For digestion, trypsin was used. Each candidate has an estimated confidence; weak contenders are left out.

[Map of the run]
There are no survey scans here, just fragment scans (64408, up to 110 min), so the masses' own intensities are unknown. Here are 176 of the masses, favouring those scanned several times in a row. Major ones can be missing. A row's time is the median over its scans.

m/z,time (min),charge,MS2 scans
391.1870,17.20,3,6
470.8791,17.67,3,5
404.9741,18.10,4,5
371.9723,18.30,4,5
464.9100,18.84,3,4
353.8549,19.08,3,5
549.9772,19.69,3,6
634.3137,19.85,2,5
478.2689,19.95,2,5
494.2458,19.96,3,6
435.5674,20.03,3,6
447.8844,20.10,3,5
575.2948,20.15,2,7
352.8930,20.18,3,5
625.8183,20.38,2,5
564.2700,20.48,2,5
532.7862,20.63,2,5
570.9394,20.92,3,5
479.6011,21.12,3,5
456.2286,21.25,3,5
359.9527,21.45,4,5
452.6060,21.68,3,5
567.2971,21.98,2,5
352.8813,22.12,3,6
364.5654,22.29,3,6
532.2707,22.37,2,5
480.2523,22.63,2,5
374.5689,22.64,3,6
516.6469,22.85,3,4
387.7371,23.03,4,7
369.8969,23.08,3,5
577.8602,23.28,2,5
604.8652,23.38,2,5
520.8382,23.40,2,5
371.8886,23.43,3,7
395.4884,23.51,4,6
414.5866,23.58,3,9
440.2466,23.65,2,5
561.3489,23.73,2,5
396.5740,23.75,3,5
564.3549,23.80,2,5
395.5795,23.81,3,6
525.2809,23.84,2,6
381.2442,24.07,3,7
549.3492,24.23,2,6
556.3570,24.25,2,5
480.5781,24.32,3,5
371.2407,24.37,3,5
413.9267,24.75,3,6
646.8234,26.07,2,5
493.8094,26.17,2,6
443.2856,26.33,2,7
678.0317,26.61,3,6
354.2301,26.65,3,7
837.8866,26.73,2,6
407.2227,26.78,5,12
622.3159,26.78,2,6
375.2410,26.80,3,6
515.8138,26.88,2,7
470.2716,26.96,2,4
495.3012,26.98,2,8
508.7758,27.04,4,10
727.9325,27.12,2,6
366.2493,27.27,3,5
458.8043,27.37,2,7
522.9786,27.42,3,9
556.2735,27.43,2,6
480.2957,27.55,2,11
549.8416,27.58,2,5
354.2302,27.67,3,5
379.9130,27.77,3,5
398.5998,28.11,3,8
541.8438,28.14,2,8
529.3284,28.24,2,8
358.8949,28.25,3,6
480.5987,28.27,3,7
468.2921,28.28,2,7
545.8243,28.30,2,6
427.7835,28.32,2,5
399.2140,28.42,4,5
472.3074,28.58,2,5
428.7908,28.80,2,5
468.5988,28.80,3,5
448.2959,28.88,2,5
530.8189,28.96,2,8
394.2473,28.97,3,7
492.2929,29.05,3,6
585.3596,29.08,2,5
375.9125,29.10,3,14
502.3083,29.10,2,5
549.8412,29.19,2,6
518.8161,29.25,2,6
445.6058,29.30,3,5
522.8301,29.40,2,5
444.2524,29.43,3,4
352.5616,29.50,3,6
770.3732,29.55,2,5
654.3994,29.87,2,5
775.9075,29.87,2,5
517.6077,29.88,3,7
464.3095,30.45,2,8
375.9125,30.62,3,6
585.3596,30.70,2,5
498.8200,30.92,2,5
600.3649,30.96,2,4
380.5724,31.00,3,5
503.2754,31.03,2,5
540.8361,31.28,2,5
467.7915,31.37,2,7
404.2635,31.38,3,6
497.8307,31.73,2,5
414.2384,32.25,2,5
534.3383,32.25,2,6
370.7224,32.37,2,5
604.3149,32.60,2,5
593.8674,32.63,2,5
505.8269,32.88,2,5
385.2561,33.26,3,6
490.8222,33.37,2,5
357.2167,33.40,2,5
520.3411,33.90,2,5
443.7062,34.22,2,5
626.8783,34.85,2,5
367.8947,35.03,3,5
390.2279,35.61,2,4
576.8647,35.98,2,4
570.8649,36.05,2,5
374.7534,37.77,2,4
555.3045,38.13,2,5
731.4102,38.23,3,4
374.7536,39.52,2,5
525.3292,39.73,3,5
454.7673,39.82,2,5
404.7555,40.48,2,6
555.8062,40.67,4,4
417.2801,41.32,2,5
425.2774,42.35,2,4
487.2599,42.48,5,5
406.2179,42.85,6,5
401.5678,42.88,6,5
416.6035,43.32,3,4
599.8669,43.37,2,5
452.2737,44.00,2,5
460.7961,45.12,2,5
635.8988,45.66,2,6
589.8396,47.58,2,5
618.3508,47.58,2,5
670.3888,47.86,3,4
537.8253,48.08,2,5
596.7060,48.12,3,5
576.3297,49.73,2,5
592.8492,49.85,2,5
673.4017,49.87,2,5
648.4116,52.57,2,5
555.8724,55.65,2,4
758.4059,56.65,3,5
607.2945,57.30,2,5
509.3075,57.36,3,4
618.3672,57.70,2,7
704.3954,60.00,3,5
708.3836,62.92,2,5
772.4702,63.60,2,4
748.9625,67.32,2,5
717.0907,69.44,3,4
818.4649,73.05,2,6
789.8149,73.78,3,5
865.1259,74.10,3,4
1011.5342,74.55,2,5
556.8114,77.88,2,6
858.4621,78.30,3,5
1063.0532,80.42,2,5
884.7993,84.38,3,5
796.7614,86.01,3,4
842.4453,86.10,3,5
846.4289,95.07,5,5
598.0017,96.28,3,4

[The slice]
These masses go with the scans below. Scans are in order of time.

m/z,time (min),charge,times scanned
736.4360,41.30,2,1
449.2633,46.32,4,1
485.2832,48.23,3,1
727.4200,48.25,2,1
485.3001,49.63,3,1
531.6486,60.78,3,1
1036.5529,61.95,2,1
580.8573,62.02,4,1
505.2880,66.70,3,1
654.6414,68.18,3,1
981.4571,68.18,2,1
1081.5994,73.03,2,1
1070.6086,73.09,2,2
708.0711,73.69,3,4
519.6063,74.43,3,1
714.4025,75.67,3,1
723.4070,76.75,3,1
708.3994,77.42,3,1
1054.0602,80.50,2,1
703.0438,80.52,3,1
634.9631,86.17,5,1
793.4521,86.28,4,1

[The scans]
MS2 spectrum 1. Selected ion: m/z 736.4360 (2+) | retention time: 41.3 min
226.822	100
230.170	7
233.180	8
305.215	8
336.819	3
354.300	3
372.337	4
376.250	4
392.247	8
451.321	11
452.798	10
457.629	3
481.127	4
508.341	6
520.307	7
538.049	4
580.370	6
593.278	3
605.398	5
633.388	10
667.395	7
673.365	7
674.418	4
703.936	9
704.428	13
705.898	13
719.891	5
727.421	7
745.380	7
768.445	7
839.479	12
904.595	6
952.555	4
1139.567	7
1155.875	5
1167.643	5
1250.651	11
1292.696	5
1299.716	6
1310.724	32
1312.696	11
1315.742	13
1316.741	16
Top candidate: [TMTpro]-SQIATSQ[Deamidated]K[TMTpro] - 99%
Peaks accounted for: y1 +K[TMTpro] at 451.32, y2 +Q[Deamidated] at 580.37, y3 +S at 667.40, y4 +T at 768.45, y5 +A at 839.48, b1 +[TMTpro]-S at 392.25, b2 +Q at 520.31, b3 +I at 633.39, b4 +A at 704.43, a3 at 605.40, whole tag at 305.22

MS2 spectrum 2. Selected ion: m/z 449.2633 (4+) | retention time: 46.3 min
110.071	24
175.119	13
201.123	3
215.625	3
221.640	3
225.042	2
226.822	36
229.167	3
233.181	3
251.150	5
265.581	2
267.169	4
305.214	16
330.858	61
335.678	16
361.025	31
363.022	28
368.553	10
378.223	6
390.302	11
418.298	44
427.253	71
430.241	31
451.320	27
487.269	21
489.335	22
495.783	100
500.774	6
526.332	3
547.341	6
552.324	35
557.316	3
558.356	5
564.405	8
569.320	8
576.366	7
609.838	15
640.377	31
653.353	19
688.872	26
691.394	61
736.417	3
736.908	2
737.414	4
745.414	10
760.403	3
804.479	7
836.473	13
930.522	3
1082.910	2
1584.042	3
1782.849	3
Top candidate: [TMTpro]-LASDIHGRPLPSAR - 99%
Peaks accounted for: y1 +R at 175.12, y4 +PSA at 430.24, y4++ at 215.63, y6 +PL at 640.38, y8++ +GR at 427.25, y9++ +H at 495.78, y9+++ at 330.86, y10++ +I at 552.32, y10+++ at 368.55, y11++ +D at 609.84, y12++ +S at 653.35, y13++ +A at 688.87, b1 +[TMTpro]-L at 418.30, b2 +A at 489.34, b3 +S at 576.37, b4 +D at 691.39, b5 +I at 804.48, y8-NH3 at 836.47, y9-NH3++ at 487.27, b3-H2O at 558.36, b8-NH3++ at 569.32, a1 at 390.30, internal IH at 251.15, imm(H) at 110.07, whole tag at 305.21

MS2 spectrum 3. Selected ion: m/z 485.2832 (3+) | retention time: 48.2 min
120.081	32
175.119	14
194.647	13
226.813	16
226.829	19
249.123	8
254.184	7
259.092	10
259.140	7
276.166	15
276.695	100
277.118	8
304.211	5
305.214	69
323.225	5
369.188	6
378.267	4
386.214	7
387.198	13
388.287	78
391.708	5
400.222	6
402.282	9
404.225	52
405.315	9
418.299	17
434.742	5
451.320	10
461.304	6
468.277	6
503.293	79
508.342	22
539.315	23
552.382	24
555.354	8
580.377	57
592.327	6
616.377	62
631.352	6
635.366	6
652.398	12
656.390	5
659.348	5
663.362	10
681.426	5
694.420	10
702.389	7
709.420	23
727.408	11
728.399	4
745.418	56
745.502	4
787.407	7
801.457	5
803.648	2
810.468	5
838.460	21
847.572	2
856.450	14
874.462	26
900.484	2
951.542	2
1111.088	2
Top candidate: K[TMTpro]FEELVQTR - 98%
Peaks accounted for: y1 +R at 175.12, y2 +T at 276.17, y3 +Q at 404.23, y4 +V at 503.29, y5 +L at 616.38, y6 +E at 745.42, y7 +E at 874.46, b2 +K[TMTpro]F at 580.38, b3 +E at 709.42, b4 +E at 838.46, b5 +L at 951.54, y2-NH3 at 259.14, y3-H2O at 386.21, y3-NH3 at 387.20, y6-H2O at 727.41, y6-NH3 at 728.40, y7-H2O at 856.45, b8-H2O++ at 631.35, a1 at 405.32, a2 at 552.38, a3 at 681.43, a4 at 810.47, internal FE-CO at 249.12, internal EE at 259.09, internal FE at 277.12, imm(F) at 120.08, whole tag at 305.21

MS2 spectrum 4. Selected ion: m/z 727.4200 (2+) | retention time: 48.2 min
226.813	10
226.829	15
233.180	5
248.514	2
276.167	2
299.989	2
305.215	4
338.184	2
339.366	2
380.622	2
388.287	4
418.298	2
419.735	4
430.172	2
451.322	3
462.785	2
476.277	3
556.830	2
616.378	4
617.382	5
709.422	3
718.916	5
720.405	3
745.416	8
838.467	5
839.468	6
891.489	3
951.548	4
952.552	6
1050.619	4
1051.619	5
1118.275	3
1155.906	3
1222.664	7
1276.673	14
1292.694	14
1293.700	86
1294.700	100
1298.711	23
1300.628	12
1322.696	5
The same neutral mass as scan 3, at another charge and at about the same time. The peaks in common include scan 3's b3, b4, b5, y2, y5 and y6.
Top candidate: K[TMTpro]FEELVQTR - 65% / something else - 35%
Peaks accounted for: y2 +TR at 276.17, y5 +LVQ at 616.38, y6 +E at 745.42, b3 +K[TMTpro]FE at 709.42, b4 +E at 838.47, b4++ at 419.74, b5 +L at 951.55, b5++ at 476.28, b6 +V at 1050.62, whole tag at 305.22, b4 isotope at 839.47

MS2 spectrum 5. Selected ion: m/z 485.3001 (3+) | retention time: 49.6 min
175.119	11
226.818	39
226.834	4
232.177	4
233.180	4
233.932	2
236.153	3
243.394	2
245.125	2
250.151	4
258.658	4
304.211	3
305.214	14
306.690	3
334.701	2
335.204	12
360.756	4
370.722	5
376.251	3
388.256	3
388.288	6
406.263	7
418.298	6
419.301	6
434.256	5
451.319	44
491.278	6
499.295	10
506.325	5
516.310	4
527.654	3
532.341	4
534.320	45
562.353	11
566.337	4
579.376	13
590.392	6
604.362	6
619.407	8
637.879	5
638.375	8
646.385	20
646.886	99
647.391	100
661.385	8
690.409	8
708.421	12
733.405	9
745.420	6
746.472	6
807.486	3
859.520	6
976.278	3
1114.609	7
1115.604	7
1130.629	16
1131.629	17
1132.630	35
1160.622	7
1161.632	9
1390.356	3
Top candidate: [TMTpro]-TQLVEQK[TMTpro] - 99%
Peaks accounted for: y1 +K[TMTpro] at 451.32, y2 +Q at 579.38, y3 +E at 708.42, y4 +V at 807.49, b1 +[TMTpro]-T at 406.26, b2 +Q at 534.32, b4 +LV at 746.47, y2-NH3 at 562.35, y3-H2O at 690.41, b2-H2O at 516.31, a2 at 506.33, a3 at 619.41, whole tag at 305.21

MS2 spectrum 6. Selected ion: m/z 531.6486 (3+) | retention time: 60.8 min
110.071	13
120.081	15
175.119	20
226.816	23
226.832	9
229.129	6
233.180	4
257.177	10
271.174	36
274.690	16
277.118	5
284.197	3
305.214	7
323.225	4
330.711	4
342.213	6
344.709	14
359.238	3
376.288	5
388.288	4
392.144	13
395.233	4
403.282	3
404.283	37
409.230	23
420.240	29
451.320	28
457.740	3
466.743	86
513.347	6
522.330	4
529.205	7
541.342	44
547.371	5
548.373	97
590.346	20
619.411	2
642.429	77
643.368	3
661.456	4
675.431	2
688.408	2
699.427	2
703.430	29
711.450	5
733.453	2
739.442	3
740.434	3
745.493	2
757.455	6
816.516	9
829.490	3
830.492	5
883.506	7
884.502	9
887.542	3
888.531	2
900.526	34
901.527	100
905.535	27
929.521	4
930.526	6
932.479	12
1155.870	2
Top candidate: [TMTpro]-VHFEDIPK[TMTpro] - 99%
Peaks accounted for: y1 +K[TMTpro] at 451.32, y2 +P at 548.37, y2++ at 274.69, y3 +I at 661.46, b1 +[TMTpro]-V at 404.28, b2 +H at 541.34, b2++ at 271.17, b3 +F at 688.41, b3++ at 344.71, b4++ +E at 409.23, b5 +D at 932.48, b5++ at 466.74, b5-H2O++ at 457.74, a1 at 376.29, a2 at 513.35, internal FE at 277.12, internal FED at 392.14, internal HFED at 529.21, imm(H) at 110.07, imm(F) at 120.08, whole tag at 305.21

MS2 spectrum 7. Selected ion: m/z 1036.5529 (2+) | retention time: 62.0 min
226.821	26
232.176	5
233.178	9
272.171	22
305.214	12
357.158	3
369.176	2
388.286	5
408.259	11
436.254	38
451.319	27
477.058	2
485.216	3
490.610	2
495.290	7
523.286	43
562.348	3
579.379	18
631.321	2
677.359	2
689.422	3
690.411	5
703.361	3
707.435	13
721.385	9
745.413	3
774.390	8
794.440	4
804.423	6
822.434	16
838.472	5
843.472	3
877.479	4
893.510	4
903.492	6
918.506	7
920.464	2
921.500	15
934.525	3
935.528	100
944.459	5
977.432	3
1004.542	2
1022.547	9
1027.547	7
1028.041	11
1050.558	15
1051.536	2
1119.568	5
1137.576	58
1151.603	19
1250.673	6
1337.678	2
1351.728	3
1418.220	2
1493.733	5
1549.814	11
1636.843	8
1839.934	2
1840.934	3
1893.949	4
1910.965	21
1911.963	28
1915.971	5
Top candidate: [TMTpro]-MSPTTVTDPMQQK[TMTpro] - 99%
Peaks accounted for: y1 +K[TMTpro] at 451.32, y2 +Q at 579.38, y3 +Q at 707.44, y4 +M at 838.47, y5 +P at 935.53, y6 +D at 1050.56, y7 +T at 1151.60, y8 +V at 1250.67, y9 +T at 1351.73, y11 +PT at 1549.81, y12 +S at 1636.84, b1 +[TMTpro]-M at 436.25, b2 +S at 523.29, b4 +PT at 721.39, b5 +T at 822.43, b6 +V at 921.50, b7 +T at 1022.55, b8 +D at 1137.58, b11 +PMQ at 1493.73, y2-NH3 at 562.35, y3-H2O at 689.42, y3-NH3 at 690.41, y5-NH3 at 918.51, b5-H2O at 804.42, b6-H2O at 903.49, b7-H2O at 1004.54, b8-H2O at 1119.57, a1 at 408.26, a2 at 495.29, a5 at 794.44, a6 at 893.51, p-H2O++ at 1027.55, p-NH3++ at 1028.04, internal PMQ at 357.16, internal PMQQ at 485.22, whole tag at 305.21

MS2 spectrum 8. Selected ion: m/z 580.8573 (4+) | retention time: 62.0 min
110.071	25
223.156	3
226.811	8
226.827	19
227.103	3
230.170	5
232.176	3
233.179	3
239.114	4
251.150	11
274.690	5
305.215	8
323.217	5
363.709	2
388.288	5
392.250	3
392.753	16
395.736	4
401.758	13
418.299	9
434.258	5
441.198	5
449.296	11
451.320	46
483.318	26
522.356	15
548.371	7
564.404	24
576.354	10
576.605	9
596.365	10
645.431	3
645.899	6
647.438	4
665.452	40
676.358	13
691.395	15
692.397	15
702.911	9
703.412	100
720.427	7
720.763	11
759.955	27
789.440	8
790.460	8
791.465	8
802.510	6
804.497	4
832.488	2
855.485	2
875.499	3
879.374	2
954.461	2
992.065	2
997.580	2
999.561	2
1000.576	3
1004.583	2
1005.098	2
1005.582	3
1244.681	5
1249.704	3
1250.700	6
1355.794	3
Top candidate: [TMTpro]-EVK[TMTpro]PQ[Deamidated]VDIHTLK[TMTpro] - 95%
Peaks accounted for: y1 +K[TMTpro] at 451.32, y2 +L at 564.40, y3 +T at 665.45, y4 +H at 802.51, y4++ at 401.76, y9 at 1355.79, b1 +[TMTpro]-E at 434.26, b3++ +VK[TMTpro] at 483.32, b5++ +PQ[Deamidated] at 596.37, b6++ +V at 645.90, b7++ +D at 703.41, b8++ +I at 759.96, y3-H2O at 647.44, y4-H2O++ at 392.75, y5-H2O++ at 449.30, p-H2O++++ at 576.35, p-NH3++++ at 576.61, internal IH-CO at 223.16, internal PQ[Deamidated] at 227.10, internal HT at 239.11, internal IH at 251.15, internal PQ[Deamidated]VD at 441.20, imm(H) at 110.07, whole tag at 305.22

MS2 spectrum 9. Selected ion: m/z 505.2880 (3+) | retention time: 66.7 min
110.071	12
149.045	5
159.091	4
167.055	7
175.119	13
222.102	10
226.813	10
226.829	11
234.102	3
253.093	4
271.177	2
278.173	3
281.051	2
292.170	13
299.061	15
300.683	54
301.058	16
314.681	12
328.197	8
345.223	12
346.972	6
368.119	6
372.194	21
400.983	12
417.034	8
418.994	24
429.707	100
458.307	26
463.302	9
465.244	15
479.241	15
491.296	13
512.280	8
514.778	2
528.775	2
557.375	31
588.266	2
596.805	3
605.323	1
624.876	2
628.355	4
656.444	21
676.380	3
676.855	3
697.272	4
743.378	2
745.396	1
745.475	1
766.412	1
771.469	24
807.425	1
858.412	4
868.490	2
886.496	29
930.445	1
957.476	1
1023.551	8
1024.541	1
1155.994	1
Top candidate: [TMTpro]-WHDDVVIGLR - 99%
Peaks accounted for: y1 +R at 175.12, y3 +GL at 345.22, y4 +I at 458.31, y5 +V at 557.38, y6 +V at 656.44, y7 +D at 771.47, y8 +D at 886.50, y9 +H at 1023.55, y9++ at 512.28, b1 +[TMTpro]-W at 491.30, b2 +H at 628.36, b2++ at 314.68, b3 +D at 743.38, b3++ at 372.19, b4 +D at 858.41, b4++ at 429.71, b5 +V at 957.48, b5++ at 479.24, b6++ +V at 528.78, y2-NH3 at 271.18, y3-NH3 at 328.20, y8-H2O at 868.49, a1 at 463.30, internal HD at 253.09, internal HDD at 368.12, imm(H) at 110.07, imm(W) at 159.09

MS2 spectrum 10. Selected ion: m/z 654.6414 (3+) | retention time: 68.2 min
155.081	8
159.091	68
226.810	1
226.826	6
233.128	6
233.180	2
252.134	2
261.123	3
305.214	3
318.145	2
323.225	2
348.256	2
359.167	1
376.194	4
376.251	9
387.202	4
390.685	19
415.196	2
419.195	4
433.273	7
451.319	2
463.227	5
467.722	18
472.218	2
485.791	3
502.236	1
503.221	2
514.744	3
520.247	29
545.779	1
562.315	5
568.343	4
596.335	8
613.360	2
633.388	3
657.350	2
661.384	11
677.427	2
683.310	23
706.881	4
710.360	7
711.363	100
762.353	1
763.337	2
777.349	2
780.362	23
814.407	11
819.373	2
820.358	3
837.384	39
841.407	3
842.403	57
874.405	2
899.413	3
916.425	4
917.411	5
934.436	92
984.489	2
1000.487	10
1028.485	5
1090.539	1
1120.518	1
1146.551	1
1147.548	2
Top candidate: [TMTpro]-AGYDMWPGPYGSGGSR - 99%
Peaks accounted for: y4 at 376.19, y5 +S at 463.23, y6 +G at 520.25, y7 +Y at 683.31, y8 +P at 780.36, y8++ at 390.69, y9 +G at 837.38, y9++ at 419.20, y10 +P at 934.44, y10++ at 467.72, y11 +W at 1120.52, b1 +[TMTpro]-A at 376.25, b2 +G at 433.27, b3 +Y at 596.34, b4 +D at 711.36, b5 +M at 842.40, b6 +W at 1028.49, y4-NH3 at 359.17, y6-H2O at 502.24, y6-NH3 at 503.22, y8-H2O at 762.35, y8-NH3 at 763.34, y9-H2O at 819.37, y9-NH3 at 820.36, y10-H2O at 916.43, y10-NH3 at 917.41, a1 at 348.26, a3 at 568.34, a5 at 814.41, a6 at 1000.49, internal PG at 155.08, internal PY-CO at 233.13, internal PGP at 252.13, internal PY at 261.12, internal GPY at 318.15, internal PGPY at 415.20, internal PGPYG at 472.22, imm(W) at 159.09, whole tag at 305.21

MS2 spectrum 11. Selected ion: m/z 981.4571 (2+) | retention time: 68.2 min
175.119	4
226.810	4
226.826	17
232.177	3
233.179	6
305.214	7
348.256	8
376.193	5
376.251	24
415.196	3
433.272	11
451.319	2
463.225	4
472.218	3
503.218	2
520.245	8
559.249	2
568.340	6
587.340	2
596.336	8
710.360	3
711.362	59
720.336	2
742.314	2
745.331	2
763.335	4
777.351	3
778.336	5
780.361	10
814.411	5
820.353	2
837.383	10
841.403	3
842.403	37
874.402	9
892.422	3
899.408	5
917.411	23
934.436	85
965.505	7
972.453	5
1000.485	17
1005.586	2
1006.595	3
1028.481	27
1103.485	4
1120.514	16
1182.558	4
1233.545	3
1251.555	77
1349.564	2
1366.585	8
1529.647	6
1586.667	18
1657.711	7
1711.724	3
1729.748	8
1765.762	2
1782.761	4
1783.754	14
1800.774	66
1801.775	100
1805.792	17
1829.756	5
The same neutral mass as scan 10, in a different charge state and at about the same time. Recurring here: scan 10's b6, y4, y5, y6, y8, y9, y10 and y11.
Top candidate: [TMTpro]-AGYDMWPGPYGSGGSR - 99%
Peaks accounted for: y1 +R at 175.12, y4 +GGS at 376.19, y5 +S at 463.23, y6 +G at 520.25, y8 +PY at 780.36, y9 +G at 837.38, y10 +P at 934.44, y11 +W at 1120.51, y12 +M at 1251.56, y13 +D at 1366.59, y14 +Y at 1529.65, y15 +G at 1586.67, b1 +[TMTpro]-A at 376.25, b2 +G at 433.27, b3 +Y at 596.34, b4 +D at 711.36, b5 +M at 842.40, b6 +W at 1028.48, b8 +PG at 1182.56, y6-NH3 at 503.22, y8-NH3 at 763.34, y9-NH3 at 820.35, y10-NH3 at 917.41, y11-NH3 at 1103.49, y12-H2O at 1233.55, y13-NH3 at 1349.56, a1 at 348.26, a3 at 568.34, a5 at 814.41, a6 at 1000.49, p-H2O++ at 972.45, internal PGPY at 415.20, internal PGPYG at 472.22, internal PGPYGS at 559.25, whole tag at 305.21

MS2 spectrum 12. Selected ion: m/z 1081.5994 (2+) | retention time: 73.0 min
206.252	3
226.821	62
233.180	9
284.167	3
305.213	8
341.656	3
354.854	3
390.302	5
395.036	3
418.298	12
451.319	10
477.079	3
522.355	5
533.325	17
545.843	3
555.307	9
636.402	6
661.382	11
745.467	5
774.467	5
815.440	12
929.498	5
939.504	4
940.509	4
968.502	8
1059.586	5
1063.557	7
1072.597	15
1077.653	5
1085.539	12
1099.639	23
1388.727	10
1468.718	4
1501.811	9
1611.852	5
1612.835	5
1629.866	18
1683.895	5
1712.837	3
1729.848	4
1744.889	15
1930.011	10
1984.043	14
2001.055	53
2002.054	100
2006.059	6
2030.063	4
Top candidate: [TMTpro]-IDQLSSDVQTLNAK[TMTpro] + a sodium ion in place of a proton (+21.982 Da) (site open) - 90%
Peaks accounted for: y1 +K[TMTpro] at 451.32, y2 +A at 522.36, y3 +N at 636.40, y7 at 1077.65, y10 +SSD[Cation:Na] at 1388.73, y11 +L at 1501.81, y12 +Q at 1629.87, y12++ at 815.44, y13 +D at 1744.89, b1 +[TMTpro]-I at 418.30, b2 +D at 533.33, b3 +Q at 661.38, b4 +L at 774.47, b7 +SSD[Cation:Na] at 1085.54, y12-H2O at 1611.85, y12-NH3 at 1612.84, a1 at 390.30, p-H2O++ at 1072.60, whole tag at 305.21

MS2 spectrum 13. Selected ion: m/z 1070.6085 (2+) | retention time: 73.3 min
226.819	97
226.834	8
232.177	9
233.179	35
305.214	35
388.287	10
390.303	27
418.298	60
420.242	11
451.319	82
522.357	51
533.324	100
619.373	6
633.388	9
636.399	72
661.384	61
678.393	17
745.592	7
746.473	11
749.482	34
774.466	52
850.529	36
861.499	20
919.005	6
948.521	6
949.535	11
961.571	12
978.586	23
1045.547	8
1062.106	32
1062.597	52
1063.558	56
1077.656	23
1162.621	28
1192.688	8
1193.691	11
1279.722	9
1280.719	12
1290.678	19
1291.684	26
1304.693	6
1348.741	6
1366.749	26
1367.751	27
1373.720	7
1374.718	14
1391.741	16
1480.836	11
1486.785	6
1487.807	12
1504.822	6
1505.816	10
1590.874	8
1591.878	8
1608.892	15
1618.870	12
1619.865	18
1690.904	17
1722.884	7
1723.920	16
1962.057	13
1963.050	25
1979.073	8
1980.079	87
Against scan 12, this peptide measures about 21.98 Da lighter. The peaks in common include that scan's b1, b2, b3, b4, y1, y2, y3 and y7. Moved by the same mass: scan 12's b7 to 1063.56, y10 to 1366.75.
Top candidate: [TMTpro]-IDQLSSDVQTLNAK[TMTpro] - 99%
Peaks accounted for: y1 +K[TMTpro] at 451.32, y2 +A at 522.36, y3 +N at 636.40, y4 +L at 749.48, y5 +T at 850.53, y6 +Q at 978.59, y7 +V at 1077.66, y8 +D at 1192.69, y9 +S at 1279.72, y10 +S at 1366.75, b1 +[TMTpro]-I at 418.30, b2 +D at 533.32, b3 +Q at 661.38, b4 +L at 774.47, b5 +S at 861.50, b7 +SD at 1063.56, b8 +V at 1162.62, b9 +Q at 1290.68, b10 +T at 1391.74, b11 +L at 1504.82, b12 +N at 1618.87, y3-NH3 at 619.37, y6-NH3 at 961.57, y10-H2O at 1348.74, y12-NH3 at 1590.87, b7-H2O at 1045.55, b10-H2O at 1373.72, a1 at 390.30, a3 at 633.39, a4 at 746.47, whole tag at 305.21, y8 isotope at 1193.69, y9 isotope at 1280.72, b9 isotope at 1291.68, y10 isotope at 1367.75, b11 isotope at 1505.82, y12-NH3 isotope at 1591.88, b12 isotope at 1619.87

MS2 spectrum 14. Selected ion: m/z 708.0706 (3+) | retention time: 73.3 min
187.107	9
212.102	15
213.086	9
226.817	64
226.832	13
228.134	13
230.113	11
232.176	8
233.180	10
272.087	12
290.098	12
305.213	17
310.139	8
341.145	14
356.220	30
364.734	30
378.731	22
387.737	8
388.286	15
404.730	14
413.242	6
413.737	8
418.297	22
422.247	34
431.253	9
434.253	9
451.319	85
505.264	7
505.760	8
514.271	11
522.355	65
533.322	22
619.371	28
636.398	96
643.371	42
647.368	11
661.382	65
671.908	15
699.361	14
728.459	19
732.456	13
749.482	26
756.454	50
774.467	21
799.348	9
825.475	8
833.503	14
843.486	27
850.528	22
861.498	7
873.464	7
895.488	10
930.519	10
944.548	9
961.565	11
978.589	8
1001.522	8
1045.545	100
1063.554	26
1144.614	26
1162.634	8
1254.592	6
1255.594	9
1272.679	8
Top candidate: no confident match

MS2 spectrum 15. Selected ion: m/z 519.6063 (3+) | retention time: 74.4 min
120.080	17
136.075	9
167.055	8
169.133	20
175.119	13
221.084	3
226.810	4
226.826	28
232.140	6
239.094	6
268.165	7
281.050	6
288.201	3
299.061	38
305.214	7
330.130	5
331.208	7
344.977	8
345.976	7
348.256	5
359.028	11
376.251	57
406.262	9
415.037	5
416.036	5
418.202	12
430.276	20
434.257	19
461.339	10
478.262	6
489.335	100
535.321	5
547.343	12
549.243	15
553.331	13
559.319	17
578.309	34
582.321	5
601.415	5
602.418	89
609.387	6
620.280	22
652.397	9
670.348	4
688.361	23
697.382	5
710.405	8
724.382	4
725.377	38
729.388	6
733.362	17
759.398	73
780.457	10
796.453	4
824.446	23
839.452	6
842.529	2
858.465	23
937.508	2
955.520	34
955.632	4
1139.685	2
Top candidate: [TMTpro]-ASDFVLAMGQ[Deamidated]GR - 98%
Peaks accounted for: y1 +R at 175.12, y2 +G at 232.14, y4 +GQ[Deamidated] at 418.20, y5 +M at 549.24, y6 +A at 620.28, y7 +L at 733.36, b1 +[TMTpro]-A at 376.25, b3 +SD at 578.31, b4 +F at 725.38, b5 +V at 824.45, a1 at 348.26, a4 at 697.38, a5 at 796.45, imm(F) at 120.08, whole tag at 305.21

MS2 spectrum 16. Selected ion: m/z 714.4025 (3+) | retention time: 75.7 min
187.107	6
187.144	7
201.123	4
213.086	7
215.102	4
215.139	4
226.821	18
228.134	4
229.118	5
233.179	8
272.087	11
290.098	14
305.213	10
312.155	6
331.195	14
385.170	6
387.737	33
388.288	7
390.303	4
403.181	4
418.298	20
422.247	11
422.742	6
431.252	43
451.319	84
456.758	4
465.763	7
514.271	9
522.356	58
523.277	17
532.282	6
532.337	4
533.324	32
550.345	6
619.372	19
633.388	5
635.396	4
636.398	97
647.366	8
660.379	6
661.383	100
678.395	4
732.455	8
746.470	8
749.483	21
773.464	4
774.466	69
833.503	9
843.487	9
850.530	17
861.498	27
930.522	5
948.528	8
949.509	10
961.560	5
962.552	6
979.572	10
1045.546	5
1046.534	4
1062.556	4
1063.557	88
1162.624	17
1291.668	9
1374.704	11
Compared with scan 13, the neutral mass is about 0.98 Da heavier. The peaks in common include that scan's b5, b7, b8, y1, y2, y3, y4 and y5. Moved by the same mass: scan 13's b9 to 1291.67, y6 to 979.57.
Top candidate: [TMTpro]-IDQLSSDVQ[Deamidated]TLNAK[TMTpro] - 99%
Peaks accounted for: y1 +K[TMTpro] at 451.32, y2 +A at 522.36, y3 +N at 636.40, y4 +L at 749.48, y5 +T at 850.53, y6 +Q[Deamidated] at 979.57, b1 +[TMTpro]-I at 418.30, b2 +D at 533.32, b3 +Q at 661.38, b4 +L at 774.47, b5 +S at 861.50, b6 +S at 948.53, b7 +D at 1063.56, b8 +V at 1162.62, b9 +Q[Deamidated] at 1291.67, y3-NH3 at 619.37, y4-NH3 at 732.46, y5-NH3 at 833.50, y6-H2O at 961.56, y6-NH3 at 962.55, b5-H2O at 843.49, b6-H2O at 930.52, b7-H2O at 1045.55, b7-NH3 at 1046.53, b10-H2O at 1374.70, a1 at 390.30, a3 at 633.39, a4 at 746.47, internal DV-CO at 187.11, internal TL-CO at 187.14, internal LS at 201.12, internal DV at 215.10, internal TL at 215.14, internal LN at 228.13, internal VQ[Deamidated] at 229.12, internal SSD-H2O at 272.09, internal SSD at 290.10, internal LSSD at 403.18, whole tag at 305.21

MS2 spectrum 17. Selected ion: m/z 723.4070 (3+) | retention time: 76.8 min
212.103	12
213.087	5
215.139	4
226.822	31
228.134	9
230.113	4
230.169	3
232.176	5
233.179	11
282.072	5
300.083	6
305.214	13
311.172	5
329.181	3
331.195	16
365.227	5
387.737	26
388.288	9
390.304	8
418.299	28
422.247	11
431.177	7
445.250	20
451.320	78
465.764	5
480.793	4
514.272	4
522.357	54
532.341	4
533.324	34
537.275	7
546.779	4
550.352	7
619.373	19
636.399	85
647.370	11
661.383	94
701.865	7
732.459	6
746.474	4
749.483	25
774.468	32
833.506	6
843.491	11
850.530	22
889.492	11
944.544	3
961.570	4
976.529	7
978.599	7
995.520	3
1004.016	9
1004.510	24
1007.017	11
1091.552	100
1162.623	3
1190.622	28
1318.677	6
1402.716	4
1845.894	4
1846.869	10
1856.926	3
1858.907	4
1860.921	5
Compared with scan 13, the neutral mass is about 28.00 Da heavier. The peaks in common include scan 13's b2, b3, b4, y1, y2, y3, y4 and y5. Moved by the same mass: that scan's b5 to 889.49, b7 to 1091.55, b8 to 1190.62, b9 to 1318.68.
Top candidate: [TMTpro]-IDQLS[Formyl]SDVQTLNAK[TMTpro] - 85% / [TMTpro]-IDQLSS[Formyl]DVQTLNAK[TMTpro] - 5%
Same sequence; the site is what is uncertain.
Peaks accounted for, assuming the first: y1 +K[TMTpro] at 451.32, y2 +A at 522.36, y3 +N at 636.40, y4 +L at 749.48, y5 +T at 850.53, b1 +[TMTpro]-I at 418.30, b2 +D at 533.32, b3 +Q at 661.38, b4 +L at 774.47, b5 +S[Formyl] at 889.49, b6 +S at 976.53, b7 +D at 1091.55, b8 +V at 1190.62, b9 +Q at 1318.68, y3-NH3 at 619.37, y4-NH3 at 732.46, y5-NH3 at 833.51, y6-NH3 at 961.57, y6-H2O++ at 480.79, a1 at 390.30, a4 at 746.47, a8 at 1162.62, internal QT-H2O at 212.10, internal TL at 215.14, internal VQ at 228.13, internal QT at 230.11, internal VQT-H2O at 311.17, internal VQT at 329.18, internal LS[Formyl]SD at 431.18, whole tag at 305.21

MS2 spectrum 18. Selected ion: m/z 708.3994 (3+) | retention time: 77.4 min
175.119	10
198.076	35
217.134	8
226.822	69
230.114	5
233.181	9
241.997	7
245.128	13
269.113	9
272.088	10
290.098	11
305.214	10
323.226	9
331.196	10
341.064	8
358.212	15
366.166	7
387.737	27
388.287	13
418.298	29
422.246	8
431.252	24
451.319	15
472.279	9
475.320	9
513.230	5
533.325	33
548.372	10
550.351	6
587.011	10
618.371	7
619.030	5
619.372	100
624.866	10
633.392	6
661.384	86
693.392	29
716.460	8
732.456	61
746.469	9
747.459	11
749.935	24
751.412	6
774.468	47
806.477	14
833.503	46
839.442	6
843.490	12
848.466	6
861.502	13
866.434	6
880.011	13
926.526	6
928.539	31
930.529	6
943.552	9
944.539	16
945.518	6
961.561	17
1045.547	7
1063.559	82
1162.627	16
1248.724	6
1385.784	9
Relative to scan 13, the neutral mass is about 17.03 Da lighter. The peaks in common include scan 13's b1, b2, b3, b4, b5, b7, b8 and y1. Shifted by that mass: that scan's y3 to 619.37, y4 to 732.46, y5 to 833.50, y6 to 961.56.
Top candidate: [TMTpro]-IDQLSSDVQTLN[Ammonia-loss]AK[TMTpro] - 75% / something else - 25%
Peaks accounted for: y1 +K[TMTpro] at 451.32, y3 +N[Ammonia-loss]A at 619.37, y4 +L at 732.46, y5 +T at 833.50, y6 +Q at 961.56, b1 +[TMTpro]-I at 418.30, b2 +D at 533.33, b3 +Q at 661.38, b4 +L at 774.47, b5 +S at 861.50, b7 +SD at 1063.56, b8 +V at 1162.63, y6-H2O at 943.55, y6-NH3 at 944.54, y6-H2O++ at 472.28, b5-H2O at 843.49, b6-H2O at 930.53, b7-H2O at 1045.55, a3 at 633.39, a4 at 746.47, internal QT at 230.11, internal SSD-H2O at 272.09, internal SSD at 290.10, whole tag at 305.21

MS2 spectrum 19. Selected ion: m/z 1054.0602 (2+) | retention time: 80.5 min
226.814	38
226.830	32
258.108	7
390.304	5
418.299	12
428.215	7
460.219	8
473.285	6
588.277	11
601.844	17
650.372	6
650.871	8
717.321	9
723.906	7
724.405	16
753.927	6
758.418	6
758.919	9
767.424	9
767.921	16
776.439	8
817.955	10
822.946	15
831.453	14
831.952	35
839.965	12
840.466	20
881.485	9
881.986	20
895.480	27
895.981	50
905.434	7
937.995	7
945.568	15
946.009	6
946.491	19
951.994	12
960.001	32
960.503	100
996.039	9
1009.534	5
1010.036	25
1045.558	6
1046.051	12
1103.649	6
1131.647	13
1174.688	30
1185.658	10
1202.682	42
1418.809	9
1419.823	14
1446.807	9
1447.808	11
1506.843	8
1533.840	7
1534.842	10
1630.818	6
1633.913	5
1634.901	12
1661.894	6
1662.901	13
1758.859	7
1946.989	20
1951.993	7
Top candidate: [TMTpro]-IIREEWAPFSQQEVA - 99%
Peaks accounted for: y8 at 905.43, b1 +[TMTpro]-I at 418.30, b5 at 945.57, b6 +W at 1131.65, b7 +A at 1202.68, b7++ at 601.84, b8++ +P at 650.37, b9 +F at 1446.81, b9++ at 723.91, b10 +S at 1533.84, b10++ at 767.42, b11 +Q at 1661.89, b11++ at 831.45, b12++ +Q at 895.48, b13++ +E at 960.00, b14++ +V at 1009.53, y4-H2O at 428.22, b7-NH3 at 1185.66, b10-H2O++ at 758.42, b11-NH3++ at 822.95, a1 at 390.30, a6 at 1103.65, a7 at 1174.69, a9 at 1418.81, internal PFSQ at 460.22, internal PFSQQ at 588.28, internal PFSQQE at 717.32, b8++ isotope at 650.87, b10-H2O++ isotope at 758.92, b10++ isotope at 767.92, b12++ isotope at 895.98, a9 isotope at 1419.82, b9 isotope at 1447.81, b10 isotope at 1534.84

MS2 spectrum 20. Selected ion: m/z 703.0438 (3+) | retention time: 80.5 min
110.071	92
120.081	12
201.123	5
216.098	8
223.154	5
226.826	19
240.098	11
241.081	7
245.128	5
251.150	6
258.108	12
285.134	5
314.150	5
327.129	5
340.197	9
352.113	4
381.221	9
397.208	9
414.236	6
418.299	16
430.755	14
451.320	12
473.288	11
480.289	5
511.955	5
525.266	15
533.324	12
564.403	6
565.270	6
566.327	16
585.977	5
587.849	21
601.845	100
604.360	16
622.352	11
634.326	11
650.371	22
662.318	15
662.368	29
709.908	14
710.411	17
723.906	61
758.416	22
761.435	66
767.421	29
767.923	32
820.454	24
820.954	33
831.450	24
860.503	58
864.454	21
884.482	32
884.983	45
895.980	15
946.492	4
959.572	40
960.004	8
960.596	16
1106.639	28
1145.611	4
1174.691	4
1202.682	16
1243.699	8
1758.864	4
Same neutral mass as scan 19, at another charge and at about the same time. Shared peaks include that scan's b1, b7, b7++, b8++, b9++, b10++, b11++ and b13++.
Top candidate: [TMTpro]-IIREEWAPFSQQEVA - 98%
Peaks accounted for: b1 +[TMTpro]-I at 418.30, b5++ at 473.29, b6++ +W at 566.33, b7 +A at 1202.68, b7++ at 601.85, b8++ +P at 650.37, b9++ +F at 723.91, b10++ +S at 767.42, b11++ +Q at 831.45, b13++ +QE at 960.00, b10-H2O++ at 758.42, a7 at 1174.69, imm(F) at 120.08, b10++ isotope at 767.92

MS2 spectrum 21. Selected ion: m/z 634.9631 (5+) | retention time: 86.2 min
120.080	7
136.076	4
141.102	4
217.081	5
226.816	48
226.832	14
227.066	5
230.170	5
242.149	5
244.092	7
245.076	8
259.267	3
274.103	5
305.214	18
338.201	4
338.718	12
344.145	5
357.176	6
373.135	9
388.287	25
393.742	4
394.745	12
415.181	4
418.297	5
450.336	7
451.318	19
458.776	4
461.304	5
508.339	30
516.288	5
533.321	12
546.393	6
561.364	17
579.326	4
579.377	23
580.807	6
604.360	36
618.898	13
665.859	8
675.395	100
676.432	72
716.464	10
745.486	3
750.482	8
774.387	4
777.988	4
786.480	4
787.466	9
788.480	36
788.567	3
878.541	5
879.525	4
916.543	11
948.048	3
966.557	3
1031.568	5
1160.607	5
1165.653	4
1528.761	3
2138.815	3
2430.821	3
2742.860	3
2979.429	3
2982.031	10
Top candidate: [TMTpro]-LDAALQDEVAASEGFLK[TMTpro]QPAGK[TMTpro] - 99%
Peaks accounted for: y1 +K[TMTpro] at 451.32, y2 +G at 508.34, y3 +A at 579.38, y4 +P at 676.43, y4++ at 338.72, y6++ +K[TMTpro]Q at 618.90, b1 +[TMTpro]-L at 418.30, b2 +D at 533.32, b3 +A at 604.36, b4 +A at 675.40, b5 +L at 788.48, b6 +Q at 916.54, b7 +D at 1031.57, b8 +E at 1160.61, y3-H2O at 561.36, y5-NH3 at 787.47, y13-NH3++ at 948.05, internal SE at 217.08, internal DE-H2O at 227.07, internal LQ at 242.15, internal QD at 244.09, internal DE at 245.08, internal SEG at 274.10, internal DEV at 344.15, internal LQD at 357.18, internal QDE at 373.14, internal DEVA at 415.18, internal LK[TMTpro] at 546.39, internal GFLK[TMTpro] at 750.48, imm(F) at 120.08, whole tag at 305.21

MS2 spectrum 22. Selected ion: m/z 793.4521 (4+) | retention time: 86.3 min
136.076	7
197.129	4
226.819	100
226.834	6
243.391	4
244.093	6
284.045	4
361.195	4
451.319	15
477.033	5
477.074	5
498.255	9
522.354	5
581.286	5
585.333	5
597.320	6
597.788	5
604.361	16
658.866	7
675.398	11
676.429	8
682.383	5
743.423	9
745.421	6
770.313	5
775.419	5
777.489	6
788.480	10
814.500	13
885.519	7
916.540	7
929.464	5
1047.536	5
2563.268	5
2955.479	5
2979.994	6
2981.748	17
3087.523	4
Same neutral mass as scan 21, at another charge and at about the same time. Recurring here: scan 21's b3, b4, b5, b6, y1 and y4.
Top candidate: [TMTpro]-LDAALQDEVAASEGFLK[TMTpro]QPAGK[TMTpro] - 90%
Peaks accounted for: y1 +K[TMTpro] at 451.32, y4 +PAG at 676.43, y9++ at 777.49, y11++ +SE at 885.52, b3 +[TMTpro]-LDA at 604.36, b4 +A at 675.40, b5 +L at 788.48, b6 +Q at 916.54

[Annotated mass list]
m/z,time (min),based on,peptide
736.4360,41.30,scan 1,[TMTpro]-SQIATSQ[Deamidated]K[TMTpro]
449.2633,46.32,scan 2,[TMTpro]-LASDIHGRPLPSAR
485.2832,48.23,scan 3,K[TMTpro]FEELVQTR
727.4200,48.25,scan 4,K[TMTpro]FEELVQTR (uncertain)
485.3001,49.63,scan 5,[TMTpro]-TQLVEQK[TMTpro]
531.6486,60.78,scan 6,[TMTpro]-VHFEDIPK[TMTpro]
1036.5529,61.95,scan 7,[TMTpro]-MSPTTVTDPMQQK[TMTpro]
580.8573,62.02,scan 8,[TMTpro]-EVK[TMTpro]PQ[Deamidated]VDIHTLK[TMTpro]
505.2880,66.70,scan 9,[TMTpro]-WHDDVVIGLR
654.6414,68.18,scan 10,[TMTpro]-AGYDMWPGPYGSGGSR
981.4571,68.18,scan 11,[TMTpro]-AGYDMWPGPYGSGGSR
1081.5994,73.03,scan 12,"[TMTpro]-IDQLSSDVQTLNAK[TMTpro] and a sodium ion in place of a proton (+21.982 Da), position not fixed by the fragments"
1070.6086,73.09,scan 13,[TMTpro]-IDQLSSDVQTLNAK[TMTpro]
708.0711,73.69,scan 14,unlabelled
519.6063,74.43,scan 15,[TMTpro]-ASDFVLAMGQ[Deamidated]GR
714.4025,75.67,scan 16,[TMTpro]-IDQLSSDVQ[Deamidated]TLNAK[TMTpro]
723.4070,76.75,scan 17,[TMTpro]-IDQLS[Formyl]SDVQTLNAK[TMTpro] (site uncertain)
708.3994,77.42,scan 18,[TMTpro]-IDQLSSDVQTLN[Ammonia-loss]AK[TMTpro] (uncertain)
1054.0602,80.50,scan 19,[TMTpro]-IIREEWAPFSQQEVA
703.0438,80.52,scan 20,[TMTpro]-IIREEWAPFSQQEVA
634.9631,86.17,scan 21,[TMTpro]-LDAALQDEVAASEGFLK[TMTpro]QPAGK[TMTpro]
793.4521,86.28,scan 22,[TMTpro]-LDAALQDEVAASEGFLK[TMTpro]QPAGK[TMTpro]